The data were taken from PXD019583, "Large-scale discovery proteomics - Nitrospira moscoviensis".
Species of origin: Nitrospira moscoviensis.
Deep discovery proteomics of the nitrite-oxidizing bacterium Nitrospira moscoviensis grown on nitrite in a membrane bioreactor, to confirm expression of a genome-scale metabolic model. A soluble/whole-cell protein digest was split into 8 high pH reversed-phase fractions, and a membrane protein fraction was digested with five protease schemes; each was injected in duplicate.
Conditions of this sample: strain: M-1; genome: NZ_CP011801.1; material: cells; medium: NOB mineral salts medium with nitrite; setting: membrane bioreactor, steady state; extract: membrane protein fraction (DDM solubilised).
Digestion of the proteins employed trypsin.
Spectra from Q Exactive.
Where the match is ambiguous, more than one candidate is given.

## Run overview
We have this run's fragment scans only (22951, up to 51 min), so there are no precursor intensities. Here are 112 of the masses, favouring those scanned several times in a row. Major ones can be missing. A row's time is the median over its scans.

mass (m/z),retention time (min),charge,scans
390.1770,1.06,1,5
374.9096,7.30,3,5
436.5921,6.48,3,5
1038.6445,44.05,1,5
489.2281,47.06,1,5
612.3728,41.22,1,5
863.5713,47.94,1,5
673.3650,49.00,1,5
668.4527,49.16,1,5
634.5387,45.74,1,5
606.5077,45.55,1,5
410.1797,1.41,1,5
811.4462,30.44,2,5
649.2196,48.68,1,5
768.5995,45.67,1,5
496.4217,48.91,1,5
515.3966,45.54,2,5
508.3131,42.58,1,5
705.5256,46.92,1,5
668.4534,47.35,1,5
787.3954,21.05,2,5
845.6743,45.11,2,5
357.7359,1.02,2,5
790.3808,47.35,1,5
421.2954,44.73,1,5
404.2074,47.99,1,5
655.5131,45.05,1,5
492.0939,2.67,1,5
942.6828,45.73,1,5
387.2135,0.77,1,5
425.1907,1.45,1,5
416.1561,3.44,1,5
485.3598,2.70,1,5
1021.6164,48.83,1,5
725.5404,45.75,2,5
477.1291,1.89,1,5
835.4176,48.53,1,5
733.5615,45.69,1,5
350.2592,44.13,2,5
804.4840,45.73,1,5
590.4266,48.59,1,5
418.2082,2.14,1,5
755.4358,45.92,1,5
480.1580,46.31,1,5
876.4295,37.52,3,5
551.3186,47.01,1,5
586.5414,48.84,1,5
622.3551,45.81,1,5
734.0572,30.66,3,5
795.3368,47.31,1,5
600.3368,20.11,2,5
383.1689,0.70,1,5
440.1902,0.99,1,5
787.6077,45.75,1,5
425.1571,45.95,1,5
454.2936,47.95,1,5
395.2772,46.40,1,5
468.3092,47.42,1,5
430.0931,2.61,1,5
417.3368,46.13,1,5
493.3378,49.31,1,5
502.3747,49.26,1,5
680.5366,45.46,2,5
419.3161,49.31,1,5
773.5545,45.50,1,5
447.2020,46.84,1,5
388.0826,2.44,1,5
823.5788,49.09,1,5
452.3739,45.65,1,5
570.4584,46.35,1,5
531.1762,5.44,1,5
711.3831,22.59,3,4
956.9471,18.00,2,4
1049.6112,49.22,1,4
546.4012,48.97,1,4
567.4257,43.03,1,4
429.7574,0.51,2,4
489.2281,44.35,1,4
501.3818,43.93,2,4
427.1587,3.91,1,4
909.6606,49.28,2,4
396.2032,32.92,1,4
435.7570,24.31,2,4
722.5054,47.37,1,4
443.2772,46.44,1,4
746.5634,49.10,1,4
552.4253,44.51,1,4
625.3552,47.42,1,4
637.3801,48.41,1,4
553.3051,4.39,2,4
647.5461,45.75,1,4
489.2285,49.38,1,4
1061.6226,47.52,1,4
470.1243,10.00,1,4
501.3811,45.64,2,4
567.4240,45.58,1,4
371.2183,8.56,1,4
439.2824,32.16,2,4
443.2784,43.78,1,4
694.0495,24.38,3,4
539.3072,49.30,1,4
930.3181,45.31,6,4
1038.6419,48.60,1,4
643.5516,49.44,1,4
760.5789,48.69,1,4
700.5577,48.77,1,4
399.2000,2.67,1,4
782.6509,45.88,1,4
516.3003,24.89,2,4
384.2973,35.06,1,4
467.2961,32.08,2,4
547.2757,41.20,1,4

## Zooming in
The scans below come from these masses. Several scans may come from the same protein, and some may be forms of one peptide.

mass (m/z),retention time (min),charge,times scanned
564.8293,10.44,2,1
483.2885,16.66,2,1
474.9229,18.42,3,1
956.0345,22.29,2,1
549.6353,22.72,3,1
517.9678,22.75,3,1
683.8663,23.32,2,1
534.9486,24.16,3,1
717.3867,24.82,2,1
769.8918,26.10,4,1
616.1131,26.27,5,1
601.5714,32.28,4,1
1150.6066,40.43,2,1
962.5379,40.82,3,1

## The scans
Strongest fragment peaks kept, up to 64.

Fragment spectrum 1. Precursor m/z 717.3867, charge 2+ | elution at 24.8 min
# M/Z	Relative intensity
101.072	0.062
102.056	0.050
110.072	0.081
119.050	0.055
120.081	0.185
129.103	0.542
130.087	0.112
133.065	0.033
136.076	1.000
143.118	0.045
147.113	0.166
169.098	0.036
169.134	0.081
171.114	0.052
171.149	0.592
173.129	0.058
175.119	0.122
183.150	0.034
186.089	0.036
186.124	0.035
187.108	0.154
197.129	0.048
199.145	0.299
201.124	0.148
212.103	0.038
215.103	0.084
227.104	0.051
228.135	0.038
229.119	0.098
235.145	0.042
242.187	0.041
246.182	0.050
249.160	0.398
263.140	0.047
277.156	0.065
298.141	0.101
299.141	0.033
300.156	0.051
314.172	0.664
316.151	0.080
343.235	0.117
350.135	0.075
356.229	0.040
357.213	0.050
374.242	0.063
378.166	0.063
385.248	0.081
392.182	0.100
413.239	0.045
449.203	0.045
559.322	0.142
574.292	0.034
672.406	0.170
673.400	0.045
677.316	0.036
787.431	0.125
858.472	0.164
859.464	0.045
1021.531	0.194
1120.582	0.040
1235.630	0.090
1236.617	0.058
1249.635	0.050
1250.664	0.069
ID: VVDVYADLGQQVK - 99%
Source protein: Putative Heavy metal efflux system, membrane fusion protein (NITMOv2_2615, A0A0K2GDK0)
Identified fragments: 147.113 y1 +K, 246.182 y2 +V, 374.242 y3 +Q, 559.322 y5 +GQ, 672.406 y6 +L, 787.431 y7 +D, 858.472 y8 +A, 1021.531 y9 +Y, 1235.630 y11 +DV, 199.145 b2 +VV, 314.172 b3 +D, 413.239 b4 +V, 129.103 y1-H2O, 130.087 y1-NH3, 356.229 y3-H2O, 357.213 y3-NH3, 171.149 a2, 385.248 a4, 143.118 int(LG-CO), 171.114 int(LG), 186.089 int(GQ), 187.108 int(VD-CO), 201.124 int(DL-CO), 215.103 int(VD), 228.135 int(QV), 229.119 int(DL), 235.145 int(VY-CO), 263.140 int(VY), 300.156 int(ADL), 350.135 int(YAD), 378.166 int(DVY), 449.203 int(DVYA), 101.072 imm. Q, 136.076 imm. Y

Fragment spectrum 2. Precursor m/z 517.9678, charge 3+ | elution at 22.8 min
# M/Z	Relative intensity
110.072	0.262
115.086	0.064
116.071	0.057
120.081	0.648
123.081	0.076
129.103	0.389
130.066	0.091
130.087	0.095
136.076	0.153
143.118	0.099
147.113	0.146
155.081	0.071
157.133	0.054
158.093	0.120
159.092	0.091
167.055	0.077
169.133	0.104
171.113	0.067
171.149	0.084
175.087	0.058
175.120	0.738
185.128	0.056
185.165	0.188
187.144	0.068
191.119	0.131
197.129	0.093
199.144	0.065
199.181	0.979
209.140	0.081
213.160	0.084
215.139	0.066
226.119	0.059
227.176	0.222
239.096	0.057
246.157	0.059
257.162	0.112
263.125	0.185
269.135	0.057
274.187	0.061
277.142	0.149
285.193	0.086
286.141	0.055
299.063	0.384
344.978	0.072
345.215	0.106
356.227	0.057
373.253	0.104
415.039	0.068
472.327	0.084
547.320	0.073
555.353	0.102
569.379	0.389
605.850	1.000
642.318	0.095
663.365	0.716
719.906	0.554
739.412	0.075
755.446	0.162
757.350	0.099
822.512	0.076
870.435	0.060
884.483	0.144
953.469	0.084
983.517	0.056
ID: ILDGLREGEPVVVR - 99%
Source protein: Putative Heavy metal efflux system, membrane fusion protein (NITMOv2_2615, A0A0K2GDK0)
Identified fragments: 175.120 y1 +R, 274.187 y2 +V, 373.253 y3 +V, 472.327 y4 +V, 569.379 y5 +P, 285.193 y5(2+), 755.446 y7 +GE, 884.483 y8 +E, 605.850 y11(2+) +GLR, 663.365 y12(2+) +D, 719.906 y13(2+) +L, 227.176 b2 +IL, 983.517 b9, 158.093 y1-NH3, 257.162 y2-NH3, 356.227 y3-NH3, 199.181 a2, 143.118 int(GL-CO), 169.133 int(PV-CO), 171.113 int(GL), 171.149 int(VV-CO), 197.129 int(PV), 199.144 int(VV), 286.141 int(LDG)

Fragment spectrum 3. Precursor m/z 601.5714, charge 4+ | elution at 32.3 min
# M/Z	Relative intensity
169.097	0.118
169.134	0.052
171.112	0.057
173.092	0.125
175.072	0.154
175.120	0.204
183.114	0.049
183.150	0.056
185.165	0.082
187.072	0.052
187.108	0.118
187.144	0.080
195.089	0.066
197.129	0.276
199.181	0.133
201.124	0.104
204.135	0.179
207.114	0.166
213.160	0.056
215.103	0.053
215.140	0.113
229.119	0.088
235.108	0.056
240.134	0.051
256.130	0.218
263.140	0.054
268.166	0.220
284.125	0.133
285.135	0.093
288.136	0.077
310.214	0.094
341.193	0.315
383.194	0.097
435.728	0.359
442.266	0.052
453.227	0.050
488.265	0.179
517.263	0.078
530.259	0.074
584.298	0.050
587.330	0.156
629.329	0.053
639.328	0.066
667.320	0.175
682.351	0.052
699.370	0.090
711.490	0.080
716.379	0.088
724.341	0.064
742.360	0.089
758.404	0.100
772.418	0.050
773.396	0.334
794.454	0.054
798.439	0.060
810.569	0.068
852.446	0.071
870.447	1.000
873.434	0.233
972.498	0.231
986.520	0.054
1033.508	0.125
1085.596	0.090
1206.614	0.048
ID: SSVEQKVDVLLTAYPGEVFHGK - 99%
Source protein: Putative Heavy metal efflux system, membrane fusion protein (NITMOv2_2615, A0A0K2GDK0)
Identified fragments: 204.135 y2 +GK, 341.193 y3 +H, 488.265 y4 +F, 587.330 y5 +V, 716.379 y6 +E, 773.396 y7 +G, 870.447 y8 +P, 435.728 y8(2+), 1033.508 y9 +Y, 517.263 y9(2+), 175.072 b2 +SS, 758.404 b7, 873.434 b8 +D, 972.498 b9 +V, 1085.596 b10 +L, 187.108 y2-NH3, 852.446 y8-H2O, 256.130 b3-H2O, 173.092 int(TA), 185.165 int(VL-CO), 187.072 int(GE), 187.144 int(LT-CO), 195.089 int(HG), 197.129 int(LT-H2O), 201.124 int(VE-CO), 207.114 int(AY-CO), 213.160 int(VL), 215.103 int(VD), 215.140 int(LT), 229.119 int(VE), 235.108 int(AY), 284.125 int(PGE), 285.135 int(FH), 383.194 int(PGEV), 442.266 int(KVDV), 530.259 int(PGEVF), 667.320 int(PGEVFH)

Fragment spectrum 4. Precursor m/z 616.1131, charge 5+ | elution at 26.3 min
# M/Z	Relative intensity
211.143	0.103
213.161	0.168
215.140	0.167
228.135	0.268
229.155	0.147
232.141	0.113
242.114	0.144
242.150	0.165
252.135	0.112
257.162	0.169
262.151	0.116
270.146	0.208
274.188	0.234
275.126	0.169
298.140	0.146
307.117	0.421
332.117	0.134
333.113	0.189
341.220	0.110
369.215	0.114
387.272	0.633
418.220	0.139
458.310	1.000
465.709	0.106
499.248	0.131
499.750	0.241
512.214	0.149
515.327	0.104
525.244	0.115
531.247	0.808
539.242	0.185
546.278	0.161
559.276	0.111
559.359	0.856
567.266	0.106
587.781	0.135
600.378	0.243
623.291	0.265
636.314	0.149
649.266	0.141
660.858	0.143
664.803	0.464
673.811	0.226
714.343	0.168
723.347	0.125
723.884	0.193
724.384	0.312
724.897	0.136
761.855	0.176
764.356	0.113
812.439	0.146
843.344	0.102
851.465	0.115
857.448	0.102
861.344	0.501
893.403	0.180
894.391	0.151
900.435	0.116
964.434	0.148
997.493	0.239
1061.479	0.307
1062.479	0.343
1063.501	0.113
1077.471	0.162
ID: GDFTTHRDFPATVVPDHHSTADITALVR - 90%
Source protein: Putative Heavy metal efflux system, membrane fusion protein (NITMOv2_2615, A0A0K2GDK0)
Identified fragments: 274.188 y2 +VR, 387.272 y3 +L, 458.310 y4 +A, 559.359 y5 +T, 660.858 y12(2+), 465.709 b8(2+), 1077.471 b9 +F, 539.242 b9(2+), 623.291 b11(2+) +PA, 673.811 b12(2+) +T, 723.347 b13(2+) +V, 257.162 y2-NH3, 857.448 y16-NH3(2+), 664.803 b12-H2O(2+), 714.343 b13-H2O(2+), 252.135 int(PAT-H2O), 270.146 int(PAT), 369.215 int(PATV)

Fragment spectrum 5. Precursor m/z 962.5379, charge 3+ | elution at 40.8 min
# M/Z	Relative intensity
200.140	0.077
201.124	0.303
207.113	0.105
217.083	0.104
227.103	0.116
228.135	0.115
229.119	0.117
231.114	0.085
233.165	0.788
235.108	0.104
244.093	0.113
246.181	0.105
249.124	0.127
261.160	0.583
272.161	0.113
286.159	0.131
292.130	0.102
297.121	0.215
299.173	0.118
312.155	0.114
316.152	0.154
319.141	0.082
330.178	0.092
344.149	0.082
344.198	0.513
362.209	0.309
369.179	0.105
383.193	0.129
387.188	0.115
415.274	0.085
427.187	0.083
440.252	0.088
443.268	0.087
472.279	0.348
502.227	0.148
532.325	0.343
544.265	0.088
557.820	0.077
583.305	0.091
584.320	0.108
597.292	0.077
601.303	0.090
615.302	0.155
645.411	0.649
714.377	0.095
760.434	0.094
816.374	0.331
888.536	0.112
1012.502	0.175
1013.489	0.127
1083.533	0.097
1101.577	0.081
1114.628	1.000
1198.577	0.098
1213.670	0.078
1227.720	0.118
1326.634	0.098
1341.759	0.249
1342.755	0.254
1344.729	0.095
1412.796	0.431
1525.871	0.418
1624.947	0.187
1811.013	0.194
ID: LFTVADLSEVWVIANIPEKDIPFIR - 99%
Source protein: Putative Heavy metal efflux system, membrane fusion protein (NITMOv2_2615, A0A0K2GDK0)
Identified fragments: 532.325 y4, 645.411 y5 +I, 888.536 y7 +KD, 1114.628 y9 +PE, 557.820 y9(2+), 1227.720 y10 +I, 1341.759 y11 +N, 1412.796 y12 +A, 1525.871 y13 +I, 1624.947 y14 +V, 1811.013 y15 +W, 261.160 b2 +LF, 362.209 b3 +T, 760.434 b7, 344.198 b3-H2O, 443.268 b4-H2O, 233.165 a2, 200.140 int(NI-CO), 201.124 int(TV), 217.083 int(SE), 227.103 int(PE), 228.135 int(NI), 229.119 int(DL), 231.114 int(FT-H2O), 249.124 int(FT), 272.161 int(TVA), 286.159 int(VW), 299.173 int(IAN), 316.152 int(DLS), 387.188 int(TVAD), 1342.755 y11 M+1

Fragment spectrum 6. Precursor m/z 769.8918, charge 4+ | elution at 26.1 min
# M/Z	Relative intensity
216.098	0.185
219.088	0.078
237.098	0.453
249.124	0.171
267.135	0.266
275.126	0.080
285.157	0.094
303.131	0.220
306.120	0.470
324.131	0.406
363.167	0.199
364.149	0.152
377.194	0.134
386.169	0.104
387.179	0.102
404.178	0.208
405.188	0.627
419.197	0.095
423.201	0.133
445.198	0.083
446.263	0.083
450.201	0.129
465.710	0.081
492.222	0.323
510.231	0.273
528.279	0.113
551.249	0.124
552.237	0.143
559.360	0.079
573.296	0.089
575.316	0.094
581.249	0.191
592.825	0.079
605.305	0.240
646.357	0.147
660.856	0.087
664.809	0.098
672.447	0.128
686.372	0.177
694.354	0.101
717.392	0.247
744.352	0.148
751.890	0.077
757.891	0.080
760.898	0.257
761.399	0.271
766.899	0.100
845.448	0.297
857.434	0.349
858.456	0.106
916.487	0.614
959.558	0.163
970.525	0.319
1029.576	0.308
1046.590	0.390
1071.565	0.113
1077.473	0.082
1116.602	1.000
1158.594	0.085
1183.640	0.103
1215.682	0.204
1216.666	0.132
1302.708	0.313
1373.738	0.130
Same neutral mass as scan 4, at another charge and at about the same time. Recurring here: scan 4's b8(2+), b9, y5 and y12(2+).
ID: GDFTTHRDFPATVVPDHHSTADITALVR - 90%
Source protein: Putative Heavy metal efflux system, membrane fusion protein (NITMOv2_2615, A0A0K2GDK0)
Identified fragments: 559.360 y5, 672.447 y6 +I, 959.558 y9 +TAD, 1046.590 y10 +S, 1183.640 y11 +H, 660.856 y12(2+) +H, 766.899 y14(2+) +PD, 916.487 y17(2+) +TVV, 465.710 b8(2+), 1077.473 b9 +F, 1029.576 y10-NH3, 1302.708 y12-H2O, 757.891 y14-H2O(2+), 664.809 b12-H2O(2+), 364.149 int(DFT)

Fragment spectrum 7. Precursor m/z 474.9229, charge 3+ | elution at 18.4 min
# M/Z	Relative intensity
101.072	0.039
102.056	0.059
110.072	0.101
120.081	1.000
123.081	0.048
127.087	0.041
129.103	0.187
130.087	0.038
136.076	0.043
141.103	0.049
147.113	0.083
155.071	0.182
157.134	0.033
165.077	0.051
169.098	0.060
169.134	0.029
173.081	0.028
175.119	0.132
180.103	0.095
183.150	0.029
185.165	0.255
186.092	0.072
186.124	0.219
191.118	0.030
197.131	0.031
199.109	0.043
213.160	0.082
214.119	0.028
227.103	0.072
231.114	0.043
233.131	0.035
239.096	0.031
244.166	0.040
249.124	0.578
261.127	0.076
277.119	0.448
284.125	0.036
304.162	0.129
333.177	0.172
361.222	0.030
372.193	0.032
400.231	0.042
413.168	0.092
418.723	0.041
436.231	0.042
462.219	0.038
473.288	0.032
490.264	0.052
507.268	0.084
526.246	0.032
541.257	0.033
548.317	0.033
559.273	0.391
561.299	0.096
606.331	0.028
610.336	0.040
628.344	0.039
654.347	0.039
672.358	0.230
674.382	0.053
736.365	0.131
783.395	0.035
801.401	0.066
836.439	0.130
ID: NVLM(ox)LPEHAVQR - 90%
Source protein: Putative Heavy metal efflux system, membrane fusion protein (NITMOv2_2615, A0A0K2GDK0)
Identified fragments: 175.119 y1 +R, 473.288 y4 +AVQ, 836.439 y7 +PEH, 418.723 y7(2+), 214.119 b2 +NV, 186.124 a2, 101.072 imm. Q, 102.056 imm. E, 110.072 imm. H

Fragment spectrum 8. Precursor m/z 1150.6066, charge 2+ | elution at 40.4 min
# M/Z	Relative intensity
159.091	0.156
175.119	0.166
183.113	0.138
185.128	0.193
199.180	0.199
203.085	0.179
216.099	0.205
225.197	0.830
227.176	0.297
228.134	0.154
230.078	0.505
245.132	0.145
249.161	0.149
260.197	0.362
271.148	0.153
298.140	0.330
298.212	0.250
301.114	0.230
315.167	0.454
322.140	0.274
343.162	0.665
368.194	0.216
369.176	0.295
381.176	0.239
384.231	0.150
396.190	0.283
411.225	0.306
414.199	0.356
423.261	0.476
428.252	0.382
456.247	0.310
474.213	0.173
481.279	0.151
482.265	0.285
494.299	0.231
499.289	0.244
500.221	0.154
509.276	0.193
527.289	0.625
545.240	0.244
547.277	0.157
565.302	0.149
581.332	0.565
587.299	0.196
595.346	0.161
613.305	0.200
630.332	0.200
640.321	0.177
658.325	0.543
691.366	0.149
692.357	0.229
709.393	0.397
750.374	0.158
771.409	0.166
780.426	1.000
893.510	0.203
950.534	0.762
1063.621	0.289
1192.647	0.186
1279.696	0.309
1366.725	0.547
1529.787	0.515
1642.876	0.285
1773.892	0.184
ID: GGDLLAMLYSSELGIAQSAYLK - 90%
Source protein: Putative Heavy metal efflux system, membrane fusion protein (NITMOv2_2615, A0A0K2GDK0)
Identified fragments: 260.197 y2 +LK, 423.261 y3 +Y, 494.299 y4 +A, 581.332 y5 +S, 709.393 y6 +Q, 780.426 y7 +A, 893.510 y8 +I, 950.534 y9 +G, 1063.621 y10 +L, 1279.696 y12 +SE, 1366.725 y13 +S, 1529.787 y14 +Y, 1642.876 y15 +L, 230.078 b3 +GGD, 343.162 b4 +L, 456.247 b5 +L, 527.289 b6 +A, 658.325 b7 +M, 771.409 b8 +L, 692.357 y6-NH3, 509.276 b6-H2O, 315.167 a4, 428.252 a5, 499.289 a6, 630.332 a7, 185.128 int(LA), 199.180 int(LL-CO), 203.085 int(AM), 216.099 int(QS), 227.176 int(LL), 245.132 int(ML), 298.212 int(LLA), 322.140 int(SAY)

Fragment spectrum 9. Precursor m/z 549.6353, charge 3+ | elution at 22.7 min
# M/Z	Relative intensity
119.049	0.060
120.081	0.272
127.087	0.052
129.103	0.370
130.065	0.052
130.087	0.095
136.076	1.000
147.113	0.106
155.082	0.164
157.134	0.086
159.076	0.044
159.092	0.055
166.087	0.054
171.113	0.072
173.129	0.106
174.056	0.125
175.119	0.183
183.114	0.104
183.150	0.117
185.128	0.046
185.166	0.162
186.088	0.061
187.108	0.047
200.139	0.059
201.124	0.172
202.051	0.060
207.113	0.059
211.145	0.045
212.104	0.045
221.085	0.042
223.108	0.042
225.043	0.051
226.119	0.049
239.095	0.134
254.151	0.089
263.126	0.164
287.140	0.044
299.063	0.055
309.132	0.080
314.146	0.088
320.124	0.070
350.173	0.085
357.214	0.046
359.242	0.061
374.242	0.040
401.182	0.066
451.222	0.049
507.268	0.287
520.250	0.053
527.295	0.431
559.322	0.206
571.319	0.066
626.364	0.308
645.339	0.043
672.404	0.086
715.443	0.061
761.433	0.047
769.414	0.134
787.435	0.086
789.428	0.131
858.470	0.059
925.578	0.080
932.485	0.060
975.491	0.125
Compared with scan 1, the neutral mass is about 213.13 Da heavier. The peaks in common include that scan's y1, y3, y5, y6, y7 and y8. Moved by the same mass: that scan's b3 to 527.295 (b5 here), b4 to 626.364 (b6 here).
ID: GRVVDVYADLGQQVK - 99%
Source protein: Putative Heavy metal efflux system, membrane fusion protein (NITMOv2_2615, A0A0K2GDK0)
Identified fragments: 147.113 y1 +K, 374.242 y3 +QV, 559.322 y5 +GQ, 672.404 y6 +L, 787.435 y7 +D, 858.470 y8 +A, 527.295 b5, 626.364 b6 +V, 789.428 b7 +Y, 975.491 b9 +AD, 129.103 y1-H2O, 130.087 y1-NH3, 357.214 y3-NH3, 761.433 a7, 314.146 int(GQQ), 136.076 imm. Y

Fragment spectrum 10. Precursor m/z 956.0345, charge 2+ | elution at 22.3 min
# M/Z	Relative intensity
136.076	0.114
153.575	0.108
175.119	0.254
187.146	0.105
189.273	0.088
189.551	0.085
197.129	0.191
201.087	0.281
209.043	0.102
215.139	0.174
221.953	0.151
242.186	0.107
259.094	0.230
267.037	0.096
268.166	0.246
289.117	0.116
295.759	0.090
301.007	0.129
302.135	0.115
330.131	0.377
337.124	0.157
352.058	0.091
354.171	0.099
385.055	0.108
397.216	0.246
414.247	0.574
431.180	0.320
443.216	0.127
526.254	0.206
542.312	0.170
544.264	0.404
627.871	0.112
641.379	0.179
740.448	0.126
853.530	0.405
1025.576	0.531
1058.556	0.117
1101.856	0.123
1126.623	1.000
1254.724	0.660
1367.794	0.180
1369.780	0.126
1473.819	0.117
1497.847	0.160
ID: LTAEEIKTGDIVVQPAAR - 99%
Source protein: Putative Heavy metal efflux system, membrane fusion protein (NITMOv2_2615, A0A0K2GDK0)
Identified fragments: 175.119 y1 +R, 414.247 y4 +PAA, 542.312 y5 +Q, 641.379 y6 +V, 740.448 y7 +V, 853.530 y8 +I, 1025.576 y10 +GD, 1126.623 y11 +T, 1254.724 y12 +K, 627.871 y12(2+), 1367.794 y13 +I, 215.139 b2 +LT, 544.264 b5 +AEE, 1058.556 b10, 1369.780 b13 +IVV, 1497.847 b14 +Q, 397.216 y4-NH3, 197.129 b2-H2O, 268.166 b3-H2O, 526.254 b5-H2O, 187.146 a2, 201.087 int(AE), 242.186 int(IK), 259.094 int(EE), 302.135 int(TAE), 330.131 int(AEE), 431.180 int(TAEE), 443.216 int(AEEI)

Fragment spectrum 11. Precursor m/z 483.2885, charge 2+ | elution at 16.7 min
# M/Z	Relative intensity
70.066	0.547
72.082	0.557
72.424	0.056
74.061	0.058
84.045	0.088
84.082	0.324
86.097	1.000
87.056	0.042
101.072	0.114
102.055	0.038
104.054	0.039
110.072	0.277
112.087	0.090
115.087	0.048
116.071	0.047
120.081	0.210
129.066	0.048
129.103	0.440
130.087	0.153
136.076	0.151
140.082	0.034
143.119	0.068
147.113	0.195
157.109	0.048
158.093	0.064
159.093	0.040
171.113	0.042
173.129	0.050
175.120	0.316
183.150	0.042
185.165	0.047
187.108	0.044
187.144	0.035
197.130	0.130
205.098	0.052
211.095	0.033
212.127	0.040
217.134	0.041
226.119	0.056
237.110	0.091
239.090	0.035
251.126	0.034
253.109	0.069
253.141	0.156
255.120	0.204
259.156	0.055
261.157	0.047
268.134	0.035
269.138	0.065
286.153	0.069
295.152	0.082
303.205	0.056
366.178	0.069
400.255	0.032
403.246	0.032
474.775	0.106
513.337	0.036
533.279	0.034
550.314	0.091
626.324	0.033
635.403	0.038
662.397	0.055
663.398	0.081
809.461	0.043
ID: RFVFIQR - 99%
Source protein: Putative Heavy metal efflux system, membrane fusion protein (NITMOv2_2615, A0A0K2GDK0)
Identified fragments: 175.120 y1 +R, 662.397 y5, 809.461 y6 +F, 403.246 b3 +RFV, 550.314 b4 +F, 663.398 b5 +I, 157.109 y1-H2O, 158.093 y1-NH3, 286.153 y2-NH3, 635.403 a5, 474.775 parent-NH3(2+), 72.082 imm. V, 84.045 imm. Q-NH3, 86.097 imm. L/I, 101.072 imm. Q, 112.087 imm. R-NH3, 120.081 imm. F

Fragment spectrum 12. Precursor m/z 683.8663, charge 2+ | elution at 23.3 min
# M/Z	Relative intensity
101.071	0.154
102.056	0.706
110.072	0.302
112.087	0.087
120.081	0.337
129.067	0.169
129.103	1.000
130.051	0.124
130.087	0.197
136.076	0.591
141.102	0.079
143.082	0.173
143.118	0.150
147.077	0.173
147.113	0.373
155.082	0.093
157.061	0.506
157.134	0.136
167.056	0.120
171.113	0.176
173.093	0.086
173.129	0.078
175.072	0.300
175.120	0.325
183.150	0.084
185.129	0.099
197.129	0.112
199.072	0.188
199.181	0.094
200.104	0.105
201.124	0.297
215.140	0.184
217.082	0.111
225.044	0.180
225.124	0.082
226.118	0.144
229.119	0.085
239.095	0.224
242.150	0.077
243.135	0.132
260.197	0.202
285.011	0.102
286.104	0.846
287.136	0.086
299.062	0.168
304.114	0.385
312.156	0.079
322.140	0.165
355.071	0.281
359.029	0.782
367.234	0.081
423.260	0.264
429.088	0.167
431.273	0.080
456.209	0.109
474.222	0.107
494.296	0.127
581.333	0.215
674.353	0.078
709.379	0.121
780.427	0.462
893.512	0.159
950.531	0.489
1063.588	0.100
Against scan 8, the neutral mass is about 933.48 Da lighter. The peaks in common include that scan's y2, y3, y4, y5, y6, y7, y8 and y9.
ID: SSELGIAQSAYLK - 99%
Source protein: Putative Heavy metal efflux system, membrane fusion protein (NITMOv2_2615, A0A0K2GDK0)
Identified fragments: 147.113 y1 +K, 260.197 y2 +L, 423.260 y3 +Y, 494.296 y4 +A, 581.333 y5 +S, 709.379 y6 +Q, 780.427 y7 +A, 893.512 y8 +I, 950.531 y9 +G, 175.072 b2 +SS, 304.114 b3 +E, 474.222 b5 +LG, 129.103 y1-H2O, 130.087 y1-NH3, 157.061 b2-H2O, 286.104 b3-H2O, 456.209 b5-H2O, 147.077 a2, 242.150 int(GIA), 287.136 int(AQS), 322.140 int(SAY), 101.071 imm. Q, 102.056 imm. E, 136.076 imm. Y

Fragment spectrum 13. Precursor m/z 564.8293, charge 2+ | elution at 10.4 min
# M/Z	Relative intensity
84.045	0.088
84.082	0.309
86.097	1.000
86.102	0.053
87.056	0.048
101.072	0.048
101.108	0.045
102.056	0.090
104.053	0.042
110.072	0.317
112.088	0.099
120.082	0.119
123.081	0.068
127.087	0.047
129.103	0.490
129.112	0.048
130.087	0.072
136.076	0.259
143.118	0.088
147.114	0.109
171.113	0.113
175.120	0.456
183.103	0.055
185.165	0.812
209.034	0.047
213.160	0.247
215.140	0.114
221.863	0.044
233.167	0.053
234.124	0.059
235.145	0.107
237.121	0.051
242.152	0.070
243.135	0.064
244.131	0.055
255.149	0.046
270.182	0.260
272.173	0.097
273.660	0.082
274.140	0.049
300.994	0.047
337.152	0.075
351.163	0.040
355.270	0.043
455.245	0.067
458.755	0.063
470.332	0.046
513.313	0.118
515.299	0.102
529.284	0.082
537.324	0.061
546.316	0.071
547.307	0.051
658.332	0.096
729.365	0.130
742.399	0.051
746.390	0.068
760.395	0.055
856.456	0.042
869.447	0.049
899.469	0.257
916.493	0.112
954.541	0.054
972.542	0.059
ID: VIGLAESQRR - 99%
Source protein: Putative Heavy metal efflux system, membrane fusion protein (NITMOv2_2615, A0A0K2GDK0)
Identified fragments: 175.120 y1 +R, 546.316 y4 +SQR, 746.390 y6 +AE, 916.493 y8 +GL, 458.755 y8(2+), 515.299 y9(2+) +I, 213.160 b2 +VI, 270.182 b3 +G, 954.541 b9, 529.284 y4-NH3, 658.332 y5-NH3, 729.365 y6-NH3, 899.469 y8-NH3, 185.165 a2, 143.118 int(IG-CO), 171.113 int(IG), 242.152 int(GLA), 84.045 imm. E-H2O, 86.097 imm. L/I, 101.072 imm. Q, 102.056 imm. E, 112.088 imm. R-NH3

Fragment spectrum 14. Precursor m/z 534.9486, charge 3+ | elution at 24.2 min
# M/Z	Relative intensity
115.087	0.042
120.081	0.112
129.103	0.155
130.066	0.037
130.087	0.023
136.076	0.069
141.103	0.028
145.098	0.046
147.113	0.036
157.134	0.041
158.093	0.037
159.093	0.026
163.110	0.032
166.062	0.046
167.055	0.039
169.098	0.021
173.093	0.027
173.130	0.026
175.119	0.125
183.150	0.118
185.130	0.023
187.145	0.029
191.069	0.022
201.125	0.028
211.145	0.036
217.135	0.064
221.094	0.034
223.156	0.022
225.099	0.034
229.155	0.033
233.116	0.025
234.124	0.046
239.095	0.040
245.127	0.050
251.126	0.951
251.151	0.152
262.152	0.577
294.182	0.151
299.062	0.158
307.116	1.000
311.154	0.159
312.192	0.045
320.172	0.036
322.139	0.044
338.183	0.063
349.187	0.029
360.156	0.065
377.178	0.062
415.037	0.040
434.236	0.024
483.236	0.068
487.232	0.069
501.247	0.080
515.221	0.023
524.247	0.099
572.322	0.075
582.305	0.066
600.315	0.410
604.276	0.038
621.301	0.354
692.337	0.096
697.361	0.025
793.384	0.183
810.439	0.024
ID: IHSYVPITAPFDSR - 99%
Source protein: Putative Heavy metal efflux system, membrane fusion protein (NITMOv2_2615, A0A0K2GDK0)
Identified fragments: 175.119 y1 +R, 262.152 y2 +S, 377.178 y3 +D, 524.247 y4 +F, 621.301 y5 +P, 311.154 y5(2+), 692.337 y6 +A, 793.384 y7 +T, 251.151 b2 +IH, 338.183 b3 +S, 501.247 b4 +Y, 251.126 b4(2+), 600.315 b5 +V, 697.361 b6 +P, 349.187 b6(2+), 158.093 y1-NH3, 245.127 y2-NH3, 360.156 y3-NH3, 604.276 y5-NH3, 320.172 b3-H2O, 483.236 b4-H2O, 582.305 b5-H2O, 223.156 a2, 572.322 a5, 141.103 int(AP-CO), 145.098 int(TA-CO), 169.098 int(AP), 173.093 int(TA), 183.150 int(PI-CO), 211.145 int(PI), 225.099 int(HS), 294.182 int(PIT-H2O), 312.192 int(PIT), 487.232 int(HSYV), 120.081 imm. F, 136.076 imm. Y

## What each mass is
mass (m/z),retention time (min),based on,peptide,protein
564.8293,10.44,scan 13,VIGLAESQRR,"Putative Heavy metal efflux system, membrane fusion protein (A0A0K2GDK0)"
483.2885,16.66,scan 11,RFVFIQR,"Putative Heavy metal efflux system, membrane fusion protein (A0A0K2GDK0)"
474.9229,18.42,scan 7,NVLM(ox)LPEHAVQR,"Putative Heavy metal efflux system, membrane fusion protein (A0A0K2GDK0)"
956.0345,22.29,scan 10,LTAEEIKTGDIVVQPAAR,"Putative Heavy metal efflux system, membrane fusion protein (A0A0K2GDK0)"
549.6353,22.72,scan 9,GRVVDVYADLGQQVK,"Putative Heavy metal efflux system, membrane fusion protein (A0A0K2GDK0)"
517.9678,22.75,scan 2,ILDGLREGEPVVVR,"Putative Heavy metal efflux system, membrane fusion protein (A0A0K2GDK0)"
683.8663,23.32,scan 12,SSELGIAQSAYLK,"Putative Heavy metal efflux system, membrane fusion protein (A0A0K2GDK0)"
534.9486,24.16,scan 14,IHSYVPITAPFDSR,"Putative Heavy metal efflux system, membrane fusion protein (A0A0K2GDK0)"
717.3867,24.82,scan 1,VVDVYADLGQQVK,"Putative Heavy metal efflux system, membrane fusion protein (A0A0K2GDK0)"
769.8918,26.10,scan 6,GDFTTHRDFPATVVPDHHSTADITALVR,"Putative Heavy metal efflux system, membrane fusion protein (A0A0K2GDK0)"
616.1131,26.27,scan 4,GDFTTHRDFPATVVPDHHSTADITALVR,"Putative Heavy metal efflux system, membrane fusion protein (A0A0K2GDK0)"
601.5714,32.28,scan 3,SSVEQKVDVLLTAYPGEVFHGK,"Putative Heavy metal efflux system, membrane fusion protein (A0A0K2GDK0)"
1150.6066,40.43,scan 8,GGDLLAMLYSSELGIAQSAYLK,"Putative Heavy metal efflux system, membrane fusion protein (A0A0K2GDK0)"
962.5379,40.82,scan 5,LFTVADLSEVWVIANIPEKDIPFIR,"Putative Heavy metal efflux system, membrane fusion protein (A0A0K2GDK0)"

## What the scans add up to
- Scans 1, 2, 3, 4, 5, 6, 7, 8, 9, 10, 11, 12, 13 and 14: 13 peptides of Putative Heavy metal efflux system, membrane fusion protein (NITMOv2_2615, A0A0K2GDK0). These scans cover residues 90-172, 195-204, 241-254, 272-296, 305-326, 371-382, 387-393 and 415-428 of its 442 residues.